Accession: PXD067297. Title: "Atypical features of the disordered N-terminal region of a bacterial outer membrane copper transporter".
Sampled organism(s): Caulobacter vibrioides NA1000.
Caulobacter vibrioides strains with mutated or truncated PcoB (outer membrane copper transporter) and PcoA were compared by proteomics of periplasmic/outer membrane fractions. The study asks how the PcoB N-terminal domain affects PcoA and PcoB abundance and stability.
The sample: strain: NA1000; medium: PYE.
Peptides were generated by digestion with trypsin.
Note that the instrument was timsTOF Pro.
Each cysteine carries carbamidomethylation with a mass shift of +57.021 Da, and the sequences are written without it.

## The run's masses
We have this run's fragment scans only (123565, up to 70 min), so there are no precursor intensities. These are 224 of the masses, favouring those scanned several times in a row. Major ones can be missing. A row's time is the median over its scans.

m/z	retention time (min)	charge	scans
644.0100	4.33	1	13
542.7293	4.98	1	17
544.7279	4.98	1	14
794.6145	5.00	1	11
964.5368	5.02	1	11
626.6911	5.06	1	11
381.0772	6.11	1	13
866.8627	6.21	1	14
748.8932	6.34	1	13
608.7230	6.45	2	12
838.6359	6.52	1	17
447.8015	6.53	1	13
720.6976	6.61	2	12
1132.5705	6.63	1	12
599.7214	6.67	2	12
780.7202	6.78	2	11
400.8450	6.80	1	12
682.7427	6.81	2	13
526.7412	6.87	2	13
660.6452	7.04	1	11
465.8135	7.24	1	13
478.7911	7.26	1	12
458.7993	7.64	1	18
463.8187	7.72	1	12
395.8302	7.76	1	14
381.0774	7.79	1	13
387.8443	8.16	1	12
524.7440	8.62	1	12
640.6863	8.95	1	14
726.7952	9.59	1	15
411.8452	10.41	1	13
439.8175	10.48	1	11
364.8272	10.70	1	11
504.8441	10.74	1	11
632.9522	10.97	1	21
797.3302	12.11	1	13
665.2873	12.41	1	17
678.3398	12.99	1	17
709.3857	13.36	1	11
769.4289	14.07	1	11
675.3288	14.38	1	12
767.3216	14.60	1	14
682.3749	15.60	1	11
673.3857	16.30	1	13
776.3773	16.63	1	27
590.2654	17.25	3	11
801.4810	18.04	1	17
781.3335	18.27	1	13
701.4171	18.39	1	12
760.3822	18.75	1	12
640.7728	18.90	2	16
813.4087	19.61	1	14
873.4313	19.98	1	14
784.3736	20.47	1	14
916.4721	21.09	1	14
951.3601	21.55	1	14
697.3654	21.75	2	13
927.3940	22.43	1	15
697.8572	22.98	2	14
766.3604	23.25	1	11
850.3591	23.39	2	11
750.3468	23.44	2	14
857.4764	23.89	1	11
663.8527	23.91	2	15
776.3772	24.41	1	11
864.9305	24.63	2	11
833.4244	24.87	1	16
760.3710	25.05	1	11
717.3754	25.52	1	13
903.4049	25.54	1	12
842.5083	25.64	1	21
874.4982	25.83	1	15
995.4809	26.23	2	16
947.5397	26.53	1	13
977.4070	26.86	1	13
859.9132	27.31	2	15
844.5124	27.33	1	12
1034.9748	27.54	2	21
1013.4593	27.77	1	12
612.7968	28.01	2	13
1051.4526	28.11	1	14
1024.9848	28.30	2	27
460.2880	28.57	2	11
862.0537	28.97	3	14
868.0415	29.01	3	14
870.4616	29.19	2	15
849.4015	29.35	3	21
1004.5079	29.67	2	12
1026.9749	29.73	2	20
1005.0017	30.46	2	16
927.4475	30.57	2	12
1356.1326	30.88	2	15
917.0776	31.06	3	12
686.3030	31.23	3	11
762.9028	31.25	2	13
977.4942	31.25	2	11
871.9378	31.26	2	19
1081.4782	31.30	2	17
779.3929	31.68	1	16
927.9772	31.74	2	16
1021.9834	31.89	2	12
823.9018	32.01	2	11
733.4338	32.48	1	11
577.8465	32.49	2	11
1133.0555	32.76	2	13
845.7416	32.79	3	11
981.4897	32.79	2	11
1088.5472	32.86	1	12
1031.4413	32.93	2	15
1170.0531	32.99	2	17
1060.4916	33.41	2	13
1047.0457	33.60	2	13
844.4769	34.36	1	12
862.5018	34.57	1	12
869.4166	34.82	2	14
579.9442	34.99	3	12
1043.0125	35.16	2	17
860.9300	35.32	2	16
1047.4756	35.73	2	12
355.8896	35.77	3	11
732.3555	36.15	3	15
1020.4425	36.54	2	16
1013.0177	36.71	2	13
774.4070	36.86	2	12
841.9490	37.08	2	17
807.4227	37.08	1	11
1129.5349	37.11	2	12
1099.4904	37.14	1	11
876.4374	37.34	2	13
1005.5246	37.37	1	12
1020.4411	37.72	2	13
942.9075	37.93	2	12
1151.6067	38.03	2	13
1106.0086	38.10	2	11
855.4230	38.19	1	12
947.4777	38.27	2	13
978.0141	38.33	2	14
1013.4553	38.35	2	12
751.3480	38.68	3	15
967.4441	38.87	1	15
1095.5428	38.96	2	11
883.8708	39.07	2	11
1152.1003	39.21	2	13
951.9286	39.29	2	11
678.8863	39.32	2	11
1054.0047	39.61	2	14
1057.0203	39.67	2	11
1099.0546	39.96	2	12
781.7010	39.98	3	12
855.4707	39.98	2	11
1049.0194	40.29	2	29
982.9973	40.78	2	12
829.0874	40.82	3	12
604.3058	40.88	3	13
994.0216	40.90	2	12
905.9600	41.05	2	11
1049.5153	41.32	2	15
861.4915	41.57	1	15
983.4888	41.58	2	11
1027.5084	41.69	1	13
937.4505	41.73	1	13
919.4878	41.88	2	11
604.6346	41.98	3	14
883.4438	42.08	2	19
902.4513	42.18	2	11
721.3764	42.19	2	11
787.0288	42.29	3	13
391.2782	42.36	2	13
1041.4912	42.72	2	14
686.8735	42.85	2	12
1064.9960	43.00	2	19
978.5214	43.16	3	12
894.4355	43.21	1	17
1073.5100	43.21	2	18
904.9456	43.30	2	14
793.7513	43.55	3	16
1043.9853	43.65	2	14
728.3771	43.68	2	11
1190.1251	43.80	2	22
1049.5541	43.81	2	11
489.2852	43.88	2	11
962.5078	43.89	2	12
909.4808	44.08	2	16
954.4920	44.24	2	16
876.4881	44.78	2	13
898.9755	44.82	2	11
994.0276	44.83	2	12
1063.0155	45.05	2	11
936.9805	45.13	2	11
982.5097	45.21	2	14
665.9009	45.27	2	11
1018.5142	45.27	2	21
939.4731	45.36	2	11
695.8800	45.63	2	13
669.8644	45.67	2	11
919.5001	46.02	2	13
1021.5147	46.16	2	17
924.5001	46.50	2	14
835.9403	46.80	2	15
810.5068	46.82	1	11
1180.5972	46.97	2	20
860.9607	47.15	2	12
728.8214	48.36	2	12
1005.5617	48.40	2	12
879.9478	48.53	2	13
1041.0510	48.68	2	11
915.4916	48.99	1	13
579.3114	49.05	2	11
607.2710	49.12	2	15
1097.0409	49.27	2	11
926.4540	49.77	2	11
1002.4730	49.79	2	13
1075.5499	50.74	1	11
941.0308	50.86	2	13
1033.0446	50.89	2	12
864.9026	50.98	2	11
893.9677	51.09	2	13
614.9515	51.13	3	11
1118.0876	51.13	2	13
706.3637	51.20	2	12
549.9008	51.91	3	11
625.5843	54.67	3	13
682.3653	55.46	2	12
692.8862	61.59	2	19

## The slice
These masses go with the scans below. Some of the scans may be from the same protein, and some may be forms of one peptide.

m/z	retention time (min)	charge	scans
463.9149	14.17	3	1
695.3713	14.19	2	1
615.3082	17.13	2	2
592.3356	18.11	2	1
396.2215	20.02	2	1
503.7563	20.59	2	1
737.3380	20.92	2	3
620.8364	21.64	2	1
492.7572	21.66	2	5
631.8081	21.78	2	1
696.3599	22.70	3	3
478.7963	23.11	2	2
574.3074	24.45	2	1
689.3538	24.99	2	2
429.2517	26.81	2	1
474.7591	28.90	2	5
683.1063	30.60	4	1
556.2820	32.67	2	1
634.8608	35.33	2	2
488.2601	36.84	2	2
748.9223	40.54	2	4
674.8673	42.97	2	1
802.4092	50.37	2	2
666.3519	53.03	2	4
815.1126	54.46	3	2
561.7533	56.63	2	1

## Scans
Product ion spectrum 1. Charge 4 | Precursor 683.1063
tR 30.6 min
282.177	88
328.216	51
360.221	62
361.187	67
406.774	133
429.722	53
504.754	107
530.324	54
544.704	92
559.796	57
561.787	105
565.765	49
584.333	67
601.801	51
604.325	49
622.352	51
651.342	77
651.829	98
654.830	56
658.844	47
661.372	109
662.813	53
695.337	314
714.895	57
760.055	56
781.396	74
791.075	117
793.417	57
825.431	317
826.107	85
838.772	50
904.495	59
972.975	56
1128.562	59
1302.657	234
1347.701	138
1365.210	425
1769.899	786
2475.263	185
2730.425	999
Peptide: AGKPVYSEKPLAVSPDDADKMVAAAAK - fairly high, 90%
Ion assignments:
282.177	88 [none]
328.216	51 [none]
360.221	62 [y4]
361.187	67 [none]
406.774	133 [none]
429.722	53 [none]
504.754	107 [none]
530.324	54 [y6]
544.704	92 [none]
559.796	57 [none]
561.787	105 [none]
565.765	49 [none]
584.333	67 [none]
601.801	51 [none]
604.325	49 [none]
622.352	51 [none]
651.342	77 [none]
651.829	98 [y13^2]
654.830	56 [none]
658.844	47 [none]
661.372	109 [y7]
662.813	53 [none]
695.337	314 [y14^2]
714.895	57 [none]
760.055	56 [none]
781.396	74 [none]
791.075	117 [none]
793.417	57 [none]
825.431	317 [none]
826.107	85 [none]
838.772	50 [none]
904.495	59 [y9]
972.975	56 [none]
1128.562	59 [none]
1302.657	234 [y13]
1347.701	138 [none]
1365.210	425 [prec^2]
1769.899	786 [y18]
2475.263	185 [none]
2730.425	999 [none]

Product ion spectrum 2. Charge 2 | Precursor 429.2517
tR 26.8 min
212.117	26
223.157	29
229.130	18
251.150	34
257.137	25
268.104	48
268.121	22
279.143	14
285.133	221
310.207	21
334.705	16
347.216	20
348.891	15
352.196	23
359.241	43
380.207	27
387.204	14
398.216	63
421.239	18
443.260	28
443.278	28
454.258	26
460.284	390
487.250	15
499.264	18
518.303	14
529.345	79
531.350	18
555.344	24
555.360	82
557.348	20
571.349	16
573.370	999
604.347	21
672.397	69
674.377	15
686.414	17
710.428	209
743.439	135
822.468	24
Peptide: FHLTIAR - high, 98%
Ion assignments:
212.117	26 [none]
223.157	29 [none]
229.130	18 [y2-17]
251.150	34 [int HL]
257.137	25 [a2]
268.104	48 [none]
268.121	22 [none]
279.143	14 [none]
285.133	221 [b2]
310.207	21 [none]
334.705	16 [none]
347.216	20 [none]
348.891	15 [none]
352.196	23 [int HLT]
359.241	43 [y3]
380.207	27 [b3-18]
387.204	14 [none]
398.216	63 [b3]
421.239	18 [none]
443.260	28 [y4-17]
443.278	28 [none]
454.258	26 [none]
460.284	390 [y4]
487.250	15 [none]
499.264	18 [b4]
518.303	14 [none]
529.345	79 [none]
531.350	18 [none]
555.344	24 [none]
555.360	82 [y5-18]
557.348	20 [none]
571.349	16 [none]
573.370	999 [y5]
604.347	21 [none]
672.397	69 [none]
674.377	15 [none]
686.414	17 [none]
710.428	209 [y6]
743.439	135 [none]
822.468	24 [none]

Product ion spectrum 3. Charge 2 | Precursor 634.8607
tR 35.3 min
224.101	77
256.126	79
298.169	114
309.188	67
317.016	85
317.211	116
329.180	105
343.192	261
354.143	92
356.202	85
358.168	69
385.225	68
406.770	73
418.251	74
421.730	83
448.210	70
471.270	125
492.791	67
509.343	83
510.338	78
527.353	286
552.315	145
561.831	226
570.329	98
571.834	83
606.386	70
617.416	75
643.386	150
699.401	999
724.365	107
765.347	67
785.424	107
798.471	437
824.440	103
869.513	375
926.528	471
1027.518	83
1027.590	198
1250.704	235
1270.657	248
Peptide: GALTGAVGDPILGK - fairly high, 90%
Ion assignments:
224.101	77 [none]
256.126	79 [none]
298.169	114 [none]
309.188	67 [none]
317.016	85 [none]
317.211	116 [none]
329.180	105 [int TGAV]
343.192	261 [b4]
354.143	92 [none]
356.202	85 [none]
358.168	69 [none]
385.225	68 [none]
406.770	73 [none]
418.251	74 [none]
421.730	83 [none]
448.210	70 [none]
471.270	125 [none]
492.791	67 [none]
509.343	83 [none]
510.338	78 [y5-17]
527.353	286 [y5]
552.315	145 [b7-18]
561.831	226 [y12-18^2]
570.329	98 [b7]
571.834	83 [none]
606.386	70 [none]
617.416	75 [none]
643.386	150 [none]
699.401	999 [y7]
724.365	107 [b9-18]
765.347	67 [none]
785.424	107 [none]
798.471	437 [y8]
824.440	103 [none]
869.513	375 [y9]
926.528	471 [y10]
1027.518	83 [none]
1027.590	198 [y11]
1250.704	235 [none]
1270.657	248 [none]

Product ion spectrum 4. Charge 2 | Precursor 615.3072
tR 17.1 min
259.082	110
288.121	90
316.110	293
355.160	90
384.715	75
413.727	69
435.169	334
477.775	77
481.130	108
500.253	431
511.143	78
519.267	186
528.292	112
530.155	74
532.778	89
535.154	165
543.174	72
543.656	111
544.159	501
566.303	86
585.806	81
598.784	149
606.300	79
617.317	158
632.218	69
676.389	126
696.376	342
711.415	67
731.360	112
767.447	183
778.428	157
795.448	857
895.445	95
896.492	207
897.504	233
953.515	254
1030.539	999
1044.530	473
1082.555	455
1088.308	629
Peptide: GQASRPVVTGEE - high, 99%
Ion assignments:
259.082	110 [none]
288.121	90 [int TGE]
316.110	293 [y3-18]
355.160	90 [none]
384.715	75 [none]
413.727	69 [none]
435.169	334 [y4]
477.775	77 [none]
481.130	108 [none]
500.253	431 [b5]
511.143	78 [none]
519.267	186 [none]
528.292	112 [none]
530.155	74 [none]
532.778	89 [b11-18^2]
535.154	165 [none]
543.174	72 [none]
543.656	111 [none]
544.159	501 [none]
566.303	86 [none]
585.806	81 [none]
598.784	149 [none]
606.300	79 [prec-18^2]
617.317	158 [none]
632.218	69 [none]
676.389	126 [none]
696.376	342 [b7]
711.415	67 [none]
731.360	112 [none]
767.447	183 [a8]
778.428	157 [none]
795.448	857 [b8]
895.445	95 [none]
896.492	207 [b9]
897.504	233 [none]
953.515	254 [b10]
1030.539	999 [none]
1044.530	473 [y10]
1082.555	455 [b11]
1088.308	629 [none]

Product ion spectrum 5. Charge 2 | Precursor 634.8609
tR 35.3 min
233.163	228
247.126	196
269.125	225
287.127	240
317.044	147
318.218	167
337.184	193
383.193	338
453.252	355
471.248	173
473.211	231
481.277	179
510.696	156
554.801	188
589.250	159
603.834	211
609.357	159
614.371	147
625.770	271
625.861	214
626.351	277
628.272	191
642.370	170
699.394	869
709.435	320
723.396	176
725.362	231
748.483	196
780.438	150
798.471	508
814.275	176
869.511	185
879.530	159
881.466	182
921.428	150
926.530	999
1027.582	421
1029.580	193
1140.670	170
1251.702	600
The same precursor as scan 3 and at about the same time. Shared peaks include scan 3's y7, y8, y9, y10 and y11.
Peptide: GALTGAVGDPILGK - high, 99%
Ion assignments:
233.163	228 [none]
247.126	196 [none]
269.125	225 [none]
287.127	240 [none]
317.044	147 [none]
318.218	167 [none]
337.184	193 [none]
383.193	338 [int GDPI]
453.252	355 [b6-18]
471.248	173 [b6]
473.211	231 [none]
481.277	179 [none]
510.696	156 [none]
554.801	188 [none]
589.250	159 [none]
603.834	211 [none]
609.357	159 [none]
614.371	147 [none]
625.770	271 [none]
625.861	214 [prec-18^2]
626.351	277 [prec-17^2]
628.272	191 [none]
642.370	170 [y6]
699.394	869 [y7]
709.435	320 [none]
723.396	176 [none]
725.362	231 [none]
748.483	196 [none]
780.438	150 [none]
798.471	508 [y8]
814.275	176 [none]
869.511	185 [y9]
879.530	159 [none]
881.466	182 [none]
921.428	150 [none]
926.530	999 [y10]
1027.582	421 [y11]
1029.580	193 [none]
1140.670	170 [y12]
1251.702	600 [none]

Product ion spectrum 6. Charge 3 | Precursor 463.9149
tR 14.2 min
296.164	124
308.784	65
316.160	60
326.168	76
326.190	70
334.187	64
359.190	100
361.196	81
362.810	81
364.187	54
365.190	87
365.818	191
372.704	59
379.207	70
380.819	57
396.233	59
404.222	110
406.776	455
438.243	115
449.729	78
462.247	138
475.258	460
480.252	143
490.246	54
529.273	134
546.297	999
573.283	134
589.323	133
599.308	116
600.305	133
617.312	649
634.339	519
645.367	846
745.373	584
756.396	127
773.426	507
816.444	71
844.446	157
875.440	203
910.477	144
Peptide: HQLTHQVAAASAR - high, 99%
Ion assignments:
296.164	124 [none]
308.784	65 [none]
316.160	60 [y3-17]
326.168	76 [none]
326.190	70 [none]
334.187	64 [none]
359.190	100 [none]
361.196	81 [b3-18]
362.810	81 [none]
364.187	54 [b6-18^2]
365.190	87 [int HQV]
365.818	191 [none]
372.704	59 [none]
379.207	70 [b3]
380.819	57 [none]
396.233	59 [none]
404.222	110 [y4]
406.776	455 [none]
438.243	115 [none]
449.729	78 [b8-17^2]
462.247	138 [b4-18]
475.258	460 [y5]
480.252	143 [b4]
490.246	54 [none]
529.273	134 [b10^2]
546.297	999 [y6]
573.283	134 [none]
589.323	133 [none]
599.308	116 [b5-18]
600.305	133 [none]
617.312	649 [b5]
634.339	519 [none]
645.367	846 [y7]
745.373	584 [b6]
756.396	127 [y8-17]
773.426	507 [y8]
816.444	71 [a7]
844.446	157 [b7]
875.440	203 [none]
910.477	144 [y9]

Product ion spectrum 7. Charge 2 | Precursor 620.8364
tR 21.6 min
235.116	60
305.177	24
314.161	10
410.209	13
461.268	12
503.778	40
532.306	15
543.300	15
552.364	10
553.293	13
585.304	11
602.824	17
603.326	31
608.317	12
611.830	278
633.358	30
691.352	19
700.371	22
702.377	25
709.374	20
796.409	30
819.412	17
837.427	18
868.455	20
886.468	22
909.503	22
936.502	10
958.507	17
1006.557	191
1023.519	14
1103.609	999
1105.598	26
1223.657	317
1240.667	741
Peptide: HPPLYTAGVSAK - high, 99%
Ion assignments:
235.116	60 [b2]
305.177	24 [y3]
314.161	10 [b3-18]
410.209	13 [b8-18^2]
461.268	12 [y5]
503.778	40 [y10^2]
532.306	15 [y6]
543.300	15 [y11-18^2]
552.364	10 [none]
553.293	13 [none]
585.304	11 [none]
602.824	17 [none]
603.326	31 [none]
608.317	12 [b5]
611.830	278 [prec-18^2]
633.358	30 [y7]
691.352	19 [b6-18]
700.371	22 [none]
702.377	25 [none]
709.374	20 [b6]
796.409	30 [y8]
819.412	17 [b8-18]
837.427	18 [b8]
868.455	20 [none]
886.468	22 [none]
909.503	22 [y9]
936.502	10 [b9]
958.507	17 [none]
1006.557	191 [y10]
1023.519	14 [b10]
1103.609	999 [y11]
1105.598	26 [none]
1223.657	317 [none]
1240.667	741 [prec]

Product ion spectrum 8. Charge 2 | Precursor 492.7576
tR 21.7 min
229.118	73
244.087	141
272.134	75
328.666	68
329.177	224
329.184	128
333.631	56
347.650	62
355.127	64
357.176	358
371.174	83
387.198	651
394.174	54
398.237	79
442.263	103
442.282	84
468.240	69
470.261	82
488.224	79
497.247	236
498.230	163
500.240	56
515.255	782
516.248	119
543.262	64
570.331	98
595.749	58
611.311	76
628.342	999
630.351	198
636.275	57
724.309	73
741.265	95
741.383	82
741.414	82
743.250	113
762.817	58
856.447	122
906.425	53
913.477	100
Peptide: AGDLIQPDR - high, 99%
Ion assignments:
229.118	73 [int DL]
244.087	141 [none]
272.134	75 [y2-18]
328.666	68 [none]
329.177	224 [none]
329.184	128 [a4]
333.631	56 [none]
347.650	62 [none]
355.127	64 [none]
357.176	358 [b4]
371.174	83 [none]
387.198	651 [y3]
394.174	54 [none]
398.237	79 [none]
442.263	103 [a5]
442.282	84 [none]
468.240	69 [none]
470.261	82 [b5]
488.224	79 [none]
497.247	236 [y4-18]
498.230	163 [y4-17]
500.240	56 [none]
515.255	782 [y4]
516.248	119 [none]
543.262	64 [none]
570.331	98 [none]
595.749	58 [none]
611.311	76 [y5-17]
628.342	999 [y5]
630.351	198 [none]
636.275	57 [none]
724.309	73 [none]
741.265	95 [none]
741.383	82 [none]
741.414	82 [y6]
743.250	113 [none]
762.817	58 [none]
856.447	122 [y7]
906.425	53 [none]
913.477	100 [y8]

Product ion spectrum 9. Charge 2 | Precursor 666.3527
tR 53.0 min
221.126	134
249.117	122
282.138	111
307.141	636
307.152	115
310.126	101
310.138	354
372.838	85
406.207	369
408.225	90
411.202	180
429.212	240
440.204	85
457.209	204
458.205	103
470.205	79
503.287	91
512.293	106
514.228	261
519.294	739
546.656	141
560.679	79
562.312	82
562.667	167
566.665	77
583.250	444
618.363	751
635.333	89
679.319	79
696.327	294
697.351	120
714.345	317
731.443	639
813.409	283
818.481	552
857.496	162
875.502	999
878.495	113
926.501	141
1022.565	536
Peptide: [Gln->pyro-Glu]-QPTFGSLVLVCK - high, 99%
Ion assignments:
221.126	134 [none]
249.117	122 [none]
282.138	111 [none]
307.141	636 [y2]
307.152	115 [none]
310.126	101 [none]
310.138	354 [b3]
372.838	85 [none]
406.207	369 [y3]
408.225	90 [none]
411.202	180 [none]
429.212	240 [a4]
440.204	85 [none]
457.209	204 [b4]
458.205	103 [none]
470.205	79 [none]
503.287	91 [none]
512.293	106 [none]
514.228	261 [b5]
519.294	739 [y4]
546.656	141 [none]
560.679	79 [none]
562.312	82 [y10^2]
562.667	167 [none]
566.665	77 [none]
583.250	444 [b6-18]
618.363	751 [y5]
635.333	89 [none]
679.319	79 [none]
696.327	294 [b7-18]
697.351	120 [none]
714.345	317 [b7]
731.443	639 [y6]
813.409	283 [b8]
818.481	552 [y7]
857.496	162 [y8-18]
875.502	999 [y8]
878.495	113 [none]
926.501	141 [b9]
1022.565	536 [y9]

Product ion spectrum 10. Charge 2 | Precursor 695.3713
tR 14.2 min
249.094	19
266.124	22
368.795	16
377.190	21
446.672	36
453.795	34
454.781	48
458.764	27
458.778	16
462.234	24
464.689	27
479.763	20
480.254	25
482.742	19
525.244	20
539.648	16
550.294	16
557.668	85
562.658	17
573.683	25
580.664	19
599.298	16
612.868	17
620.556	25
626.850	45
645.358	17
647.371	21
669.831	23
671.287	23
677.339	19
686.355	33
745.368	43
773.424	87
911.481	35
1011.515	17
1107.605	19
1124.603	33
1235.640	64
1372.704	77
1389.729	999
Same neutral mass as scan 6, at another charge and at about the same time. Shared peaks include scan 6's b4, b6, y7 and y8.
Peptide: HQLTHQVAAASAR - high, 99%
Ion assignments:
249.094	19 [b2-17]
266.124	22 [b2]
368.795	16 [none]
377.190	21 [none]
446.672	36 [none]
453.795	34 [none]
454.781	48 [none]
458.764	27 [none]
458.778	16 [none]
462.234	24 [b4-18]
464.689	27 [none]
479.763	20 [none]
480.254	25 [b4]
482.742	19 [none]
525.244	20 [none]
539.648	16 [none]
550.294	16 [none]
557.668	85 [none]
562.658	17 [none]
573.683	25 [none]
580.664	19 [none]
599.298	16 [b5-18]
612.868	17 [none]
620.556	25 [none]
626.850	45 [y12^2]
645.358	17 [y7]
647.371	21 [none]
669.831	23 [none]
671.287	23 [none]
677.339	19 [none]
686.355	33 [prec-18^2]
745.368	43 [b6]
773.424	87 [y8]
911.481	35 [none]
1011.515	17 [y10]
1107.605	19 [y11-17]
1124.603	33 [y11]
1235.640	64 [y12-17]
1372.704	77 [none]
1389.729	999 [prec]

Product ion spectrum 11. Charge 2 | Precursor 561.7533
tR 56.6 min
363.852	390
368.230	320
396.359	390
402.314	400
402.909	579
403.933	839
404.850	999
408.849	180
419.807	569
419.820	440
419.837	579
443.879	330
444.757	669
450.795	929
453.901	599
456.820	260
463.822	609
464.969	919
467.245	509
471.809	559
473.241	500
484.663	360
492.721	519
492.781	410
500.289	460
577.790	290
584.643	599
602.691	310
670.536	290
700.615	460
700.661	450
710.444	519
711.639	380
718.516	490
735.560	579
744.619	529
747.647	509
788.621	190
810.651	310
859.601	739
Peptide: not identified

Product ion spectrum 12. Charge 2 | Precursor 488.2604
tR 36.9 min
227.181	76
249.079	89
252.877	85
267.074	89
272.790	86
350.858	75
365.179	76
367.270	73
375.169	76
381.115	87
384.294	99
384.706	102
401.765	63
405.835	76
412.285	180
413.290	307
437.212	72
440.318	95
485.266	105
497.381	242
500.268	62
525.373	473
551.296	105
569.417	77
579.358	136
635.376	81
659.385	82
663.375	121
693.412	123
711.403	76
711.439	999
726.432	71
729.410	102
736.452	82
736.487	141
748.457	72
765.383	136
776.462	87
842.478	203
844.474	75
Peptide: KGLLIADMD - fairly high, 95%
Ion assignments:
227.181	76 [none]
249.079	89 [none]
252.877	85 [none]
267.074	89 [none]
272.790	86 [none]
350.858	75 [none]
365.179	76 [none]
367.270	73 [none]
375.169	76 [none]
381.115	87 [none]
384.294	99 [a4]
384.706	102 [none]
401.765	63 [none]
405.835	76 [none]
412.285	180 [b4]
413.290	307 [none]
437.212	72 [none]
440.318	95 [none]
485.266	105 [none]
497.381	242 [a5]
500.268	62 [none]
525.373	473 [b5]
551.296	105 [none]
569.417	77 [none]
579.358	136 [none]
635.376	81 [none]
659.385	82 [none]
663.375	121 [none]
693.412	123 [none]
711.403	76 [none]
711.439	999 [b7]
726.432	71 [none]
729.410	102 [none]
736.452	82 [none]
736.487	141 [none]
748.457	72 [none]
765.383	136 [none]
776.462	87 [none]
842.478	203 [b8]
844.474	75 [none]

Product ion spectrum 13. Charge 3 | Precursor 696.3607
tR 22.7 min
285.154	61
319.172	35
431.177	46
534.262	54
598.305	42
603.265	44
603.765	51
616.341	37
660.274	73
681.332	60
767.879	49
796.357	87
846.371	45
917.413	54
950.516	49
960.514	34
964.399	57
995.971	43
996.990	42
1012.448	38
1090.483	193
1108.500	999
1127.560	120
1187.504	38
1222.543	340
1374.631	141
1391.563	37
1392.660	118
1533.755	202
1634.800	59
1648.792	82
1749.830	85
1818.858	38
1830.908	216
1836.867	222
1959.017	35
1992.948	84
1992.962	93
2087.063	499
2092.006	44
Peptide: AGKPVYSEKPLAVSPDDADK - fairly high, 90%
Ion assignments:
285.154	61 [none]
319.172	35 [none]
431.177	46 [y4-17]
534.262	54 [none]
598.305	42 [none]
603.265	44 [none]
603.765	51 [none]
616.341	37 [b6]
660.274	73 [y6]
681.332	60 [none]
767.879	49 [none]
796.357	87 [none]
846.371	45 [y8]
917.413	54 [y9]
950.516	49 [none]
960.514	34 [b9]
964.399	57 [none]
995.971	43 [none]
996.990	42 [none]
1012.448	38 [none]
1090.483	193 [none]
1108.500	999 [none]
1127.560	120 [y11]
1187.504	38 [none]
1222.543	340 [none]
1374.631	141 [none]
1391.563	37 [none]
1392.660	118 [none]
1533.755	202 [none]
1634.800	59 [y15]
1648.792	82 [none]
1749.830	85 [none]
1818.858	38 [none]
1830.908	216 [y17]
1836.867	222 [none]
1959.017	35 [y18]
1992.948	84 [none]
1992.962	93 [none]
2087.063	499 [prec]
2092.006	44 [none]

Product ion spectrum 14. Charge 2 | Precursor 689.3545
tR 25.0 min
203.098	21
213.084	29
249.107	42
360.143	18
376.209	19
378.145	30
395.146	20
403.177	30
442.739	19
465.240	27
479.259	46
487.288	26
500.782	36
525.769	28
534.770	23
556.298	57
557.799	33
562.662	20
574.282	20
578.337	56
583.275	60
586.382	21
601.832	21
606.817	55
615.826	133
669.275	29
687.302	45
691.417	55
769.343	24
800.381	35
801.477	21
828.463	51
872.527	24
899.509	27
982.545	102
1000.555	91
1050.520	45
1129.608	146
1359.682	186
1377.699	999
Peptide: VIDHLLHATETE - high, 99%
Ion assignments:
203.098	21 [none]
213.084	29 [none]
249.107	42 [y2]
360.143	18 [y3-18]
376.209	19 [none]
378.145	30 [y3]
395.146	20 [none]
403.177	30 [none]
442.739	19 [none]
465.240	27 [b4]
479.259	46 [int IDHL]
487.288	26 [none]
500.782	36 [b9^2]
525.769	28 [y9^2]
534.770	23 [none]
556.298	57 [b10-18^2]
557.799	33 [none]
562.662	20 [none]
574.282	20 [y10-18^2]
578.337	56 [b5]
583.275	60 [y10^2]
586.382	21 [none]
601.832	21 [none]
606.817	55 [b11-18^2]
615.826	133 [b11^2]
669.275	29 [y6-18]
687.302	45 [y6]
691.417	55 [b6]
769.343	24 [none]
800.381	35 [y7]
801.477	21 [none]
828.463	51 [b7]
872.527	24 [none]
899.509	27 [b8]
982.545	102 [b9-18]
1000.555	91 [b9]
1050.520	45 [y9]
1129.608	146 [b10]
1359.682	186 [none]
1377.699	999 [prec]

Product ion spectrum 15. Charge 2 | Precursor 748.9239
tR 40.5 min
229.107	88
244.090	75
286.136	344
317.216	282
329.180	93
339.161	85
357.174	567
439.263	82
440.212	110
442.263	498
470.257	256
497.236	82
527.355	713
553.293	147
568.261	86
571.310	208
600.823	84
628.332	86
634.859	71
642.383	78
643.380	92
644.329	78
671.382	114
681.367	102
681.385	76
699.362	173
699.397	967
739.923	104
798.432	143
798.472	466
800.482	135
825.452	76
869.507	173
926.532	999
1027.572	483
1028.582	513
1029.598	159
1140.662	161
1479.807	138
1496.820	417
Compared with scan 5, this peptide measures about 228.13 Da heavier. Shared peaks include that scan's y6, y7, y8, y9, y10, y11 and y12. Shifted by that mass: scan 5's b6 to 699.362 (b8 here).
Peptide: LDGALTGAVGDPILGK - high, 99%
Ion assignments:
229.107	88 [none]
244.090	75 [int DGA]
286.136	344 [b3]
317.216	282 [y3]
329.180	93 [a4]
339.161	85 [b4-18]
357.174	567 [b4]
439.263	82 [none]
440.212	110 [none]
442.263	498 [a5]
470.257	256 [b5]
497.236	82 [none]
527.355	713 [y5]
553.293	147 [b6-18]
568.261	86 [none]
571.310	208 [b6]
600.823	84 [none]
628.332	86 [b7]
634.859	71 [y14^2]
642.383	78 [y6]
643.380	92 [none]
644.329	78 [none]
671.382	114 [none]
681.367	102 [b8-18]
681.385	76 [y7-18]
699.362	173 [b8]
699.397	967 [y7]
739.923	104 [prec-18^2]
798.432	143 [b9]
798.472	466 [y8]
800.482	135 [none]
825.452	76 [none]
869.507	173 [y9]
926.532	999 [y10]
1027.572	483 [y11]
1028.582	513 [y11 iso1]
1029.598	159 [none]
1140.662	161 [y12]
1479.807	138 [none]
1496.820	417 [prec]

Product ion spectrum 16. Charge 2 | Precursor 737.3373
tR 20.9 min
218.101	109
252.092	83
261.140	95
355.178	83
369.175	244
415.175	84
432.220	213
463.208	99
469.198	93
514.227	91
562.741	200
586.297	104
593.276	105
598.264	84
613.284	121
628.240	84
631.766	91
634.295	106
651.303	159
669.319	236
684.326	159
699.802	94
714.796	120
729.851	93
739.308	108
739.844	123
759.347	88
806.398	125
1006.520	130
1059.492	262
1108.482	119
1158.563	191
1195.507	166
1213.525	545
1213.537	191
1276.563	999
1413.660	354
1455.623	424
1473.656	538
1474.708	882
Peptide: EADVDGKPDAGSALE - medium, 80%; else none of these - very low, 20%
Ion assignments:
218.101	109 [none]
252.092	83 [none]
261.140	95 [y2]
355.178	83 [none]
369.175	244 [none]
415.175	84 [b4]
432.220	213 [none]
463.208	99 [none]
469.198	93 [none]
514.227	91 [none]
562.741	200 [b12-18^2]
586.297	104 [none]
593.276	105 [none]
598.264	84 [b13-18^2]
613.284	121 [none]
628.240	84 [none]
631.766	91 [none]
634.295	106 [none]
651.303	159 [none]
669.319	236 [none]
684.326	159 [none]
699.802	94 [none]
714.796	120 [none]
729.851	93 [none]
739.308	108 [none]
739.844	123 [none]
759.347	88 [y8]
806.398	125 [none]
1006.520	130 [none]
1059.492	262 [y11]
1108.482	119 [none]
1158.563	191 [y12]
1195.507	166 [b13-18]
1213.525	545 [none]
1213.537	191 [b13]
1276.563	999 [none]
1413.660	354 [none]
1455.623	424 [none]
1473.656	538 [prec]
1474.708	882 [none]

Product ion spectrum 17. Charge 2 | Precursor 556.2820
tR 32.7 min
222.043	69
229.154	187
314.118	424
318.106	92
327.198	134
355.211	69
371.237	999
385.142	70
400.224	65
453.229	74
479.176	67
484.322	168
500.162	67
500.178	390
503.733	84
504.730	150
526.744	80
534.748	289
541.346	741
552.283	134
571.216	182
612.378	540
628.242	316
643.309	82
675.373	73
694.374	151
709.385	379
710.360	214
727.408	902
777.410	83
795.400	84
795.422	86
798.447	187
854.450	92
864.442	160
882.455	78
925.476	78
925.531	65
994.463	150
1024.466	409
Peptide: [Gln->pyro-Glu]-QAMADAGIPVR - high, 99%
Ion assignments:
222.043	69 [none]
229.154	187 [none]
314.118	424 [b3]
318.106	92 [none]
327.198	134 [none]
355.211	69 [none]
371.237	999 [y3]
385.142	70 [none]
400.224	65 [none]
453.229	74 [none]
479.176	67 [none]
484.322	168 [y4]
500.162	67 [none]
500.178	390 [b5]
503.733	84 [none]
504.730	150 [none]
526.744	80 [none]
534.748	289 [none]
541.346	741 [y5]
552.283	134 [none]
571.216	182 [b6]
612.378	540 [y6]
628.242	316 [b7]
643.309	82 [none]
675.373	73 [none]
694.374	151 [none]
709.385	379 [none]
710.360	214 [none]
727.408	902 [y7]
777.410	83 [none]
795.400	84 [none]
795.422	86 [none]
798.447	187 [y8]
854.450	92 [none]
864.442	160 [none]
882.455	78 [none]
925.476	78 [none]
925.531	65 [none]
994.463	150 [none]
1024.466	409 [none]

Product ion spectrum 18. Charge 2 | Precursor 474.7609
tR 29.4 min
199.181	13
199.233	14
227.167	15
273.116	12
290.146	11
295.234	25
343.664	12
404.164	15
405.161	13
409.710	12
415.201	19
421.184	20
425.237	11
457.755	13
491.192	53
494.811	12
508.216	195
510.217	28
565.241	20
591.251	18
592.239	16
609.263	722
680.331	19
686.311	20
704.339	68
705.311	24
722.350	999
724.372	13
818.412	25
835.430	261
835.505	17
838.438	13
Peptide: ILLTSMDR - high, 99%
Ion assignments:
199.181	13 [a2]
199.233	14 [none]
227.167	15 [none]
273.116	12 [y2-17]
290.146	11 [y2]
295.234	25 [none]
343.664	12 [none]
404.164	15 [none]
405.161	13 [none]
409.710	12 [none]
415.201	19 [none]
421.184	20 [y3]
425.237	11 [none]
457.755	13 [none]
491.192	53 [y4-17]
494.811	12 [none]
508.216	195 [y4]
510.217	28 [none]
565.241	20 [none]
591.251	18 [y5-18]
592.239	16 [y5-17]
609.263	722 [y5]
680.331	19 [none]
686.311	20 [none]
704.339	68 [y6-18]
705.311	24 [none]
722.350	999 [y6]
724.372	13 [none]
818.412	25 [none]
835.430	261 [y7]
835.505	17 [none]
838.438	13 [none]

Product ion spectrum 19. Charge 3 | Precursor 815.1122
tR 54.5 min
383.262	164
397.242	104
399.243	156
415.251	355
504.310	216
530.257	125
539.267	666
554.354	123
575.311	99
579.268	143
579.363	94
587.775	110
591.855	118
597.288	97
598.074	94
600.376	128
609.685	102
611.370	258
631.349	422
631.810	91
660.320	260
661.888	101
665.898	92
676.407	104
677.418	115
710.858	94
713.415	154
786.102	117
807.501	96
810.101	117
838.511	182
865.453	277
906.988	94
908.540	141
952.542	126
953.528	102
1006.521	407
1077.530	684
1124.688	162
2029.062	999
Peptide: LSTIPTVLTVVGANPDAYAQAVSR - fairly high, 90%
Ion assignments:
383.262	164 [none]
397.242	104 [b4-18]
399.243	156 [none]
415.251	355 [b4]
504.310	216 [none]
530.257	125 [y10-18^2]
539.267	666 [y10^2]
554.354	123 [none]
575.311	99 [none]
579.268	143 [none]
579.363	94 [none]
587.775	110 [y11-17^2]
591.855	118 [none]
597.288	97 [none]
598.074	94 [none]
600.376	128 [none]
609.685	102 [none]
611.370	258 [int PTVLTV]
631.349	422 [y6]
631.810	91 [y12^2]
660.320	260 [y13^2]
661.888	101 [none]
665.898	92 [none]
676.407	104 [none]
677.418	115 [none]
710.858	94 [none]
713.415	154 [none]
786.102	117 [none]
807.501	96 [b8-18]
810.101	117 [none]
838.511	182 [none]
865.453	277 [y8]
906.988	94 [y18-18^2]
908.540	141 [b9-18]
952.542	126 [none]
953.528	102 [none]
1006.521	407 [y20-17^2]
1077.530	684 [y10]
1124.688	162 [b11]
2029.062	999 [y20]

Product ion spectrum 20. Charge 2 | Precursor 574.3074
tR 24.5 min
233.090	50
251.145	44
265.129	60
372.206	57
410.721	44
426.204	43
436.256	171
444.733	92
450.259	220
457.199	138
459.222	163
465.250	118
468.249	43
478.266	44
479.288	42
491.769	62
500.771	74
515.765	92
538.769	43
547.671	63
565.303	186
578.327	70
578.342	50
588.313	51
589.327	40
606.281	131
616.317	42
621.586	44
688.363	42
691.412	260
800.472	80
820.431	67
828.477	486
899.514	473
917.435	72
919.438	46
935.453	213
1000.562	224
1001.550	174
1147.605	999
Relative to scan 14, the neutral mass is about 230.09 Da lighter. The peaks in common include that scan's b4, b5, b6, b7, b8 and b9. Shifted by that mass, divided by the ion's charge: that scan's y6 to 457.199 (y4 here), y9 to 820.431 (y7 here), y9^2 to 410.721 (y7^2 here).
Peptide: VIDHLLHATE - high, 99%
Ion assignments:
233.090	50 [none]
251.145	44 [none]
265.129	60 [none]
372.206	57 [none]
410.721	44 [y7^2]
426.204	43 [none]
436.256	171 [none]
444.733	92 [none]
450.259	220 [b8^2]
457.199	138 [y4]
459.222	163 [y8-18^2]
465.250	118 [b4]
468.249	43 [none]
478.266	44 [none]
479.288	42 [none]
491.769	62 [b9-18^2]
500.771	74 [none]
515.765	92 [y9-18^2]
538.769	43 [none]
547.671	63 [none]
565.303	186 [prec-18^2]
578.327	70 [b5]
578.342	50 [none]
588.313	51 [none]
589.327	40 [none]
606.281	131 [none]
616.317	42 [none]
621.586	44 [none]
688.363	42 [none]
691.412	260 [b6]
800.472	80 [none]
820.431	67 [y7]
828.477	486 [b7]
899.514	473 [b8]
917.435	72 [y8-18]
919.438	46 [none]
935.453	213 [y8]
1000.562	224 [b9]
1001.550	174 [none]
1147.605	999 [prec]

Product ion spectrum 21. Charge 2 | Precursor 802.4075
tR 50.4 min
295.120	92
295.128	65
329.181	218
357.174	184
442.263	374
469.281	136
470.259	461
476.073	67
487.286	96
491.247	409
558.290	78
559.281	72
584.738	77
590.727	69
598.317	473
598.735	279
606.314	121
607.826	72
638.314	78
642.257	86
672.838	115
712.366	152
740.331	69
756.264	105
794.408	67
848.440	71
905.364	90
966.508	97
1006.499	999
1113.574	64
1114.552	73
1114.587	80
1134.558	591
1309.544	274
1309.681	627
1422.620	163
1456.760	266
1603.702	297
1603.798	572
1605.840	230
Compared with scan 8, the neutral mass is about 619.30 Da heavier. Recurring here: that scan's b4 and b5. Moved by the same mass: that scan's y3 to 1006.499 (y8 here), y4 to 1134.558 (y9 here).
Peptide: AGDLIQPDRFPVFE - high, 99%
Ion assignments:
295.120	92 [none]
295.128	65 [y2]
329.181	218 [a4]
357.174	184 [b4]
442.263	374 [a5]
469.281	136 [none]
470.259	461 [b5]
476.073	67 [none]
487.286	96 [none]
491.247	409 [y4]
558.290	78 [none]
559.281	72 [none]
584.738	77 [none]
590.727	69 [none]
598.317	473 [b6]
598.735	279 [none]
606.314	121 [none]
607.826	72 [none]
638.314	78 [y5]
642.257	86 [none]
672.838	115 [none]
712.366	152 [none]
740.331	69 [none]
756.264	105 [none]
794.408	67 [y6]
848.440	71 [none]
905.364	90 [none]
966.508	97 [b9]
1006.499	999 [y8]
1113.574	64 [b10]
1114.552	73 [none]
1114.587	80 [none]
1134.558	591 [y9]
1309.544	274 [none]
1309.681	627 [b12]
1422.620	163 [none]
1456.760	266 [b13]
1603.702	297 [none]
1603.798	572 [prec]
1605.840	230 [none]

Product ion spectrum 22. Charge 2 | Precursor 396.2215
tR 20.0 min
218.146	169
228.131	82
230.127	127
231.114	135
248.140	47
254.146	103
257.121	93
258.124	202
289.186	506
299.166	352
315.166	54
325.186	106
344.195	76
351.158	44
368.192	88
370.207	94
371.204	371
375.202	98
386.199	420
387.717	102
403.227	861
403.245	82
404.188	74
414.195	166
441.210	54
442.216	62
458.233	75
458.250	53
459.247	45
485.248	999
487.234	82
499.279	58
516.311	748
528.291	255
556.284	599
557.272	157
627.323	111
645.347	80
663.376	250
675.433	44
Peptide: unassigned

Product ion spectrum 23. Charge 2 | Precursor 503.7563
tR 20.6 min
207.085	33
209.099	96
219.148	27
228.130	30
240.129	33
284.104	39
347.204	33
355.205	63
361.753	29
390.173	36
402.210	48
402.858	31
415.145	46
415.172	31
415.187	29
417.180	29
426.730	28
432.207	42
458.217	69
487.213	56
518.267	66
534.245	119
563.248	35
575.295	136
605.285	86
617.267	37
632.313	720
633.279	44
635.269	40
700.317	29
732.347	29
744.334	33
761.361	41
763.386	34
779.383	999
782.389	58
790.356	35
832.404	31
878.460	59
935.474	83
Peptide: AGVFGGYHAK - high, 99%
Ion assignments:
207.085	33 [none]
209.099	96 [none]
219.148	27 [none]
228.130	30 [none]
240.129	33 [none]
284.104	39 [none]
347.204	33 [none]
355.205	63 [y3]
361.753	29 [none]
390.173	36 [none]
402.210	48 [none]
402.858	31 [none]
415.145	46 [none]
415.172	31 [int GGYH]
415.187	29 [none]
417.180	29 [none]
426.730	28 [none]
432.207	42 [none]
458.217	69 [none]
487.213	56 [none]
518.267	66 [y4]
534.245	119 [none]
563.248	35 [none]
575.295	136 [y5]
605.285	86 [none]
617.267	37 [none]
632.313	720 [y6]
633.279	44 [none]
635.269	40 [none]
700.317	29 [none]
732.347	29 [none]
744.334	33 [none]
761.361	41 [none]
763.386	34 [none]
779.383	999 [y7]
782.389	58 [none]
790.356	35 [none]
832.404	31 [none]
878.460	59 [y8]
935.474	83 [y9]

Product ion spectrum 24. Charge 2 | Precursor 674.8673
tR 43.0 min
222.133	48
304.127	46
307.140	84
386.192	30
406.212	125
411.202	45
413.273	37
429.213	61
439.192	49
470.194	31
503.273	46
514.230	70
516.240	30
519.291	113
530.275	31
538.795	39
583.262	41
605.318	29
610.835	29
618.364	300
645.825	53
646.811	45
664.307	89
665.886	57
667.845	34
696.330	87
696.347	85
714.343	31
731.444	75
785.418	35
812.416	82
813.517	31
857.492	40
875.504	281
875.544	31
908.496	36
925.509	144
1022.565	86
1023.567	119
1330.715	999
Relative to scan 9, the neutral mass is about 17.03 Da heavier. Shared peaks include scan 9's y2, y3, y4, y5, y6, y8 and y9.
Peptide: QPTFGSLVLVCK - high, 99%
Ion assignments:
222.133	48 [none]
304.127	46 [none]
307.140	84 [y2]
386.192	30 [none]
406.212	125 [y3]
411.202	45 [none]
413.273	37 [int SLVL]
429.213	61 [none]
439.192	49 [none]
470.194	31 [none]
503.273	46 [y9-17^2]
514.230	70 [b5-17]
516.240	30 [none]
519.291	113 [y4]
530.275	31 [none]
538.795	39 [none]
583.262	41 [none]
605.318	29 [none]
610.835	29 [y11^2]
618.364	300 [y5]
645.825	53 [none]
646.811	45 [none]
664.307	89 [none]
665.886	57 [none]
667.845	34 [none]
696.330	87 [none]
696.347	85 [none]
714.343	31 [b7-17]
731.444	75 [y6]
785.418	35 [none]
812.416	82 [b8-18]
813.517	31 [none]
857.492	40 [y8-18]
875.504	281 [y8]
875.544	31 [none]
908.496	36 [none]
925.509	144 [b9-18]
1022.565	86 [y9]
1023.567	119 [none]
1330.715	999 [none]

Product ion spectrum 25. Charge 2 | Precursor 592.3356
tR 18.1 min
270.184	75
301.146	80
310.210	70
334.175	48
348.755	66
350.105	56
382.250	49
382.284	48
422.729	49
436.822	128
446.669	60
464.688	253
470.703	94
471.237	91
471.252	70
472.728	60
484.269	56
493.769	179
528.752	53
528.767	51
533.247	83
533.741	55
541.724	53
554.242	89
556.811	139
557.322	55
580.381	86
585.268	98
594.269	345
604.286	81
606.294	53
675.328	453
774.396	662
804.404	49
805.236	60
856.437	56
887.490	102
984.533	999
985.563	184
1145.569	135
Peptide: AKPIVAAQ[Deamidated]ADAK - fairly high, 90%
Ion assignments:
270.184	75 [none]
301.146	80 [none]
310.210	70 [int PIV]
334.175	48 [none]
348.755	66 [none]
350.105	56 [none]
382.250	49 [none]
382.284	48 [none]
422.729	49 [none]
436.822	128 [none]
446.669	60 [none]
464.688	253 [none]
470.703	94 [none]
471.237	91 [none]
471.252	70 [none]
472.728	60 [none]
484.269	56 [none]
493.769	179 [none]
528.752	53 [none]
528.767	51 [none]
533.247	83 [y5]
533.741	55 [none]
541.724	53 [none]
554.242	89 [none]
556.811	139 [y11^2]
557.322	55 [none]
580.381	86 [b6]
585.268	98 [none]
594.269	345 [none]
604.286	81 [y6]
606.294	53 [none]
675.328	453 [y7]
774.396	662 [y8]
804.404	49 [none]
805.236	60 [none]
856.437	56 [none]
887.490	102 [y9]
984.533	999 [y10]
985.563	184 [none]
1145.569	135 [none]

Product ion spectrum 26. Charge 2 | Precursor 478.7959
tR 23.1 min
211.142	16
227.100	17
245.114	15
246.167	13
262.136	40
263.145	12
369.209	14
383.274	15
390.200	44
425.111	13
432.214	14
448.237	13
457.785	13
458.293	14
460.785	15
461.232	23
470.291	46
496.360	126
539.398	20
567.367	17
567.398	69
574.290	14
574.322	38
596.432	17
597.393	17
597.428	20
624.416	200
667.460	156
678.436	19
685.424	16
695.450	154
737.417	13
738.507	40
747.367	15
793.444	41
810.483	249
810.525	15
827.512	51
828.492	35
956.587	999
Peptide: RLLLAGADK - high, 99%
Ion assignments:
211.142	16 [none]
227.100	17 [none]
245.114	15 [y2-17]
246.167	13 [none]
262.136	40 [y2]
263.145	12 [none]
369.209	14 [none]
383.274	15 [b3]
390.200	44 [y4]
425.111	13 [none]
432.214	14 [none]
448.237	13 [none]
457.785	13 [none]
458.293	14 [none]
460.785	15 [none]
461.232	23 [y5]
470.291	46 [prec-17^2]
496.360	126 [b4]
539.398	20 [a5]
567.367	17 [none]
567.398	69 [b5]
574.290	14 [none]
574.322	38 [y6]
596.432	17 [none]
597.393	17 [none]
597.428	20 [none]
624.416	200 [b6]
667.460	156 [a7]
678.436	19 [b7-17]
685.424	16 [none]
695.450	154 [b7]
737.417	13 [none]
738.507	40 [none]
747.367	15 [none]
793.444	41 [b8-17]
810.483	249 [b8]
810.525	15 [none]
827.512	51 [none]
828.492	35 [none]
956.587	999 [prec]

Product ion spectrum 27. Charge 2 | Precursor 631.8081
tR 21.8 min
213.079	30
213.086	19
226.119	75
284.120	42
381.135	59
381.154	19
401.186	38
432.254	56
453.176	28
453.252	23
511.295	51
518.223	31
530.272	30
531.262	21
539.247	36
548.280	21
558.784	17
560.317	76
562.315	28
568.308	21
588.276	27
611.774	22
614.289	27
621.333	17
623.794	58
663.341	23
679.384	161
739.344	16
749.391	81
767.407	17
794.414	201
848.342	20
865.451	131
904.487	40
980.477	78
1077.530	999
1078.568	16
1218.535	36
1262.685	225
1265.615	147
Peptide: ANPDAYAQAVSR - high, 99%
Ion assignments:
213.079	30 [none]
213.086	19 [int PD]
226.119	75 [none]
284.120	42 [none]
381.135	59 [b4-17]
381.154	19 [none]
401.186	38 [none]
432.254	56 [y4]
453.176	28 [none]
453.252	23 [none]
511.295	51 [none]
518.223	31 [int PDAYA]
530.272	30 [none]
531.262	21 [none]
539.247	36 [none]
548.280	21 [none]
558.784	17 [none]
560.317	76 [y5]
562.315	28 [none]
568.308	21 [none]
588.276	27 [none]
611.774	22 [none]
614.289	27 [none]
621.333	17 [none]
623.794	58 [none]
663.341	23 [none]
679.384	161 [none]
739.344	16 [none]
749.391	81 [none]
767.407	17 [none]
794.414	201 [y7]
848.342	20 [none]
865.451	131 [y8]
904.487	40 [none]
980.477	78 [y9]
1077.530	999 [y10]
1078.568	16 [none]
1218.535	36 [none]
1262.685	225 [none]
1265.615	147 [none]

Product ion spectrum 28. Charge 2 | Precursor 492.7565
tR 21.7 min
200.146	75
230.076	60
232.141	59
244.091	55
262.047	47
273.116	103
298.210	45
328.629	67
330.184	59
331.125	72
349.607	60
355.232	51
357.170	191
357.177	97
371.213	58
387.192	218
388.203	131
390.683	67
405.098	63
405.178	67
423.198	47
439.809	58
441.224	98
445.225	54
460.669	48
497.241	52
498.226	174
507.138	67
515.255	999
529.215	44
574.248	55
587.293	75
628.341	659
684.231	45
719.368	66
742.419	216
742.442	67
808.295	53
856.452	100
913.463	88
The same precursor as scan 8 and at about the same time. The peaks in common include scan 8's b4, y3, y4, y5, y7 and y8.
Peptide: AGDLIQPDR - high, 99%
Ion assignments:
200.146	75 [none]
230.076	60 [none]
232.141	59 [none]
244.091	55 [b3]
262.047	47 [none]
273.116	103 [y2-17]
298.210	45 [none]
328.629	67 [none]
330.184	59 [none]
331.125	72 [none]
349.607	60 [none]
355.232	51 [int LIQ]
357.170	191 [none]
357.177	97 [b4]
371.213	58 [y6^2]
387.192	218 [y3]
388.203	131 [none]
390.683	67 [none]
405.098	63 [none]
405.178	67 [none]
423.198	47 [none]
439.809	58 [none]
441.224	98 [none]
445.225	54 [none]
460.669	48 [none]
497.241	52 [y4-18]
498.226	174 [y4-17]
507.138	67 [none]
515.255	999 [y4]
529.215	44 [none]
574.248	55 [none]
587.293	75 [none]
628.341	659 [y5]
684.231	45 [none]
719.368	66 [none]
742.419	216 [none]
742.442	67 [none]
808.295	53 [none]
856.452	100 [y7]
913.463	88 [y8]

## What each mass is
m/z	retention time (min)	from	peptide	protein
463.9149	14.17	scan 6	HQLTHQVAAASAR	tipF
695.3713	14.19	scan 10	HQLTHQVAAASAR	tipF
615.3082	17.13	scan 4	GQASRPVVTGEE	MviM-like NAD-dependent oxidoreductase (A0A0H3CB32)
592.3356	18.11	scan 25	AKPIVAAQ[Deamidated]ADAK	Phosphoserine phosphatase (A0A0H3C974)
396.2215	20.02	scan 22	not assigned	-
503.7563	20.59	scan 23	AGVFGGYHAK	MviM-like NAD-dependent oxidoreductase (A0A0H3CB32)
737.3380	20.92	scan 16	EADVDGKPDAGSALE (uncertain)	Enoyl-CoA hydratase (A0A0H3C7R8), if the peptide is right
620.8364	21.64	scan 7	HPPLYTAGVSAK	lipB
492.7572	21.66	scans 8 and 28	AGDLIQPDR	lipB
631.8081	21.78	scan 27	ANPDAYAQAVSR	Phosphoserine phosphatase (A0A0H3C974)
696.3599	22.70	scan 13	AGKPVYSEKPLAVSPDDADK	MviM-like NAD-dependent oxidoreductase (A0A0H3CB32)
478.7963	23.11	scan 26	RLLLAGADK	hisF
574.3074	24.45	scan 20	VIDHLLHATE	GntR-family transcriptional regulator (A0A0H3CAZ4)
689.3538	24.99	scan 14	VIDHLLHATETE	GntR-family transcriptional regulator (A0A0H3CAZ4)
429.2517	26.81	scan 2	FHLTIAR	GntR-family transcriptional regulator (A0A0H3CAZ4)
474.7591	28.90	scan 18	ILLTSMDR	hisF
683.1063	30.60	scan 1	AGKPVYSEKPLAVSPDDADKMVAAAAK	MviM-like NAD-dependent oxidoreductase (A0A0H3CB32)
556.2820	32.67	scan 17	[Gln->pyro-Glu]-QAMADAGIPVR	hisF
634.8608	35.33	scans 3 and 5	GALTGAVGDPILGK	Phosphoserine phosphatase (A0A0H3C974)
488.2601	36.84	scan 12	KGLLIADMD	Phosphoserine phosphatase (A0A0H3C974)
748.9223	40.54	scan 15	LDGALTGAVGDPILGK	Phosphoserine phosphatase (A0A0H3C974)
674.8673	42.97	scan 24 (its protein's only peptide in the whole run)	QPTFGSLVLVCK	Histidine triad (HIT) hydrolase (A0A0H3C7E5) (rests on one peptide)
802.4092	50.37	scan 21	AGDLIQPDRFPVFE	lipB
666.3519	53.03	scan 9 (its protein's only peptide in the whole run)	[Gln->pyro-Glu]-QPTFGSLVLVCK	Histidine triad (HIT) hydrolase (A0A0H3C7E5) (rests on one peptide)
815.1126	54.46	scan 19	LSTIPTVLTVVGANPDAYAQAVSR	Phosphoserine phosphatase (A0A0H3C974)
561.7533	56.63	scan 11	not assigned	-

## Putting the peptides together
- Scans 1, 4, 13 and 23: 4 peptides of MviM-like NAD-dependent oxidoreductase (CCNA_02094, A0A0H3CB32). These scans cover residues 12-21, 86-112 and 277-288 of its 305 residues.
- Scans 2, 14 and 20: 3 peptides of GntR-family transcriptional regulator (CCNA_02904, A0A0H3CAZ4). These scans cover residues 141-147 and 216-227 of its 249 residues.
- Scans 3, 5, 12, 15, 19, 25 and 27: 6 peptides of Phosphoserine phosphatase (CCNA_02182, A0A0H3C974). These scans cover residues 4-27, 77-85, 199-214 and 259-270 of its 292 residues.
- Scans 7, 8, 21 and 28: 3 peptides of Octanoyltransferase (lipB, Q9A6B8). These scans cover residues 48-73 of its 226 residues.
- Scans 17, 18 and 26: 3 peptides of Imidazole glycerol phosphate synthase subunit HisF (hisF, B8GW15). These scans cover residues 91-99, 170-177 and 242-252 of its 260 residues.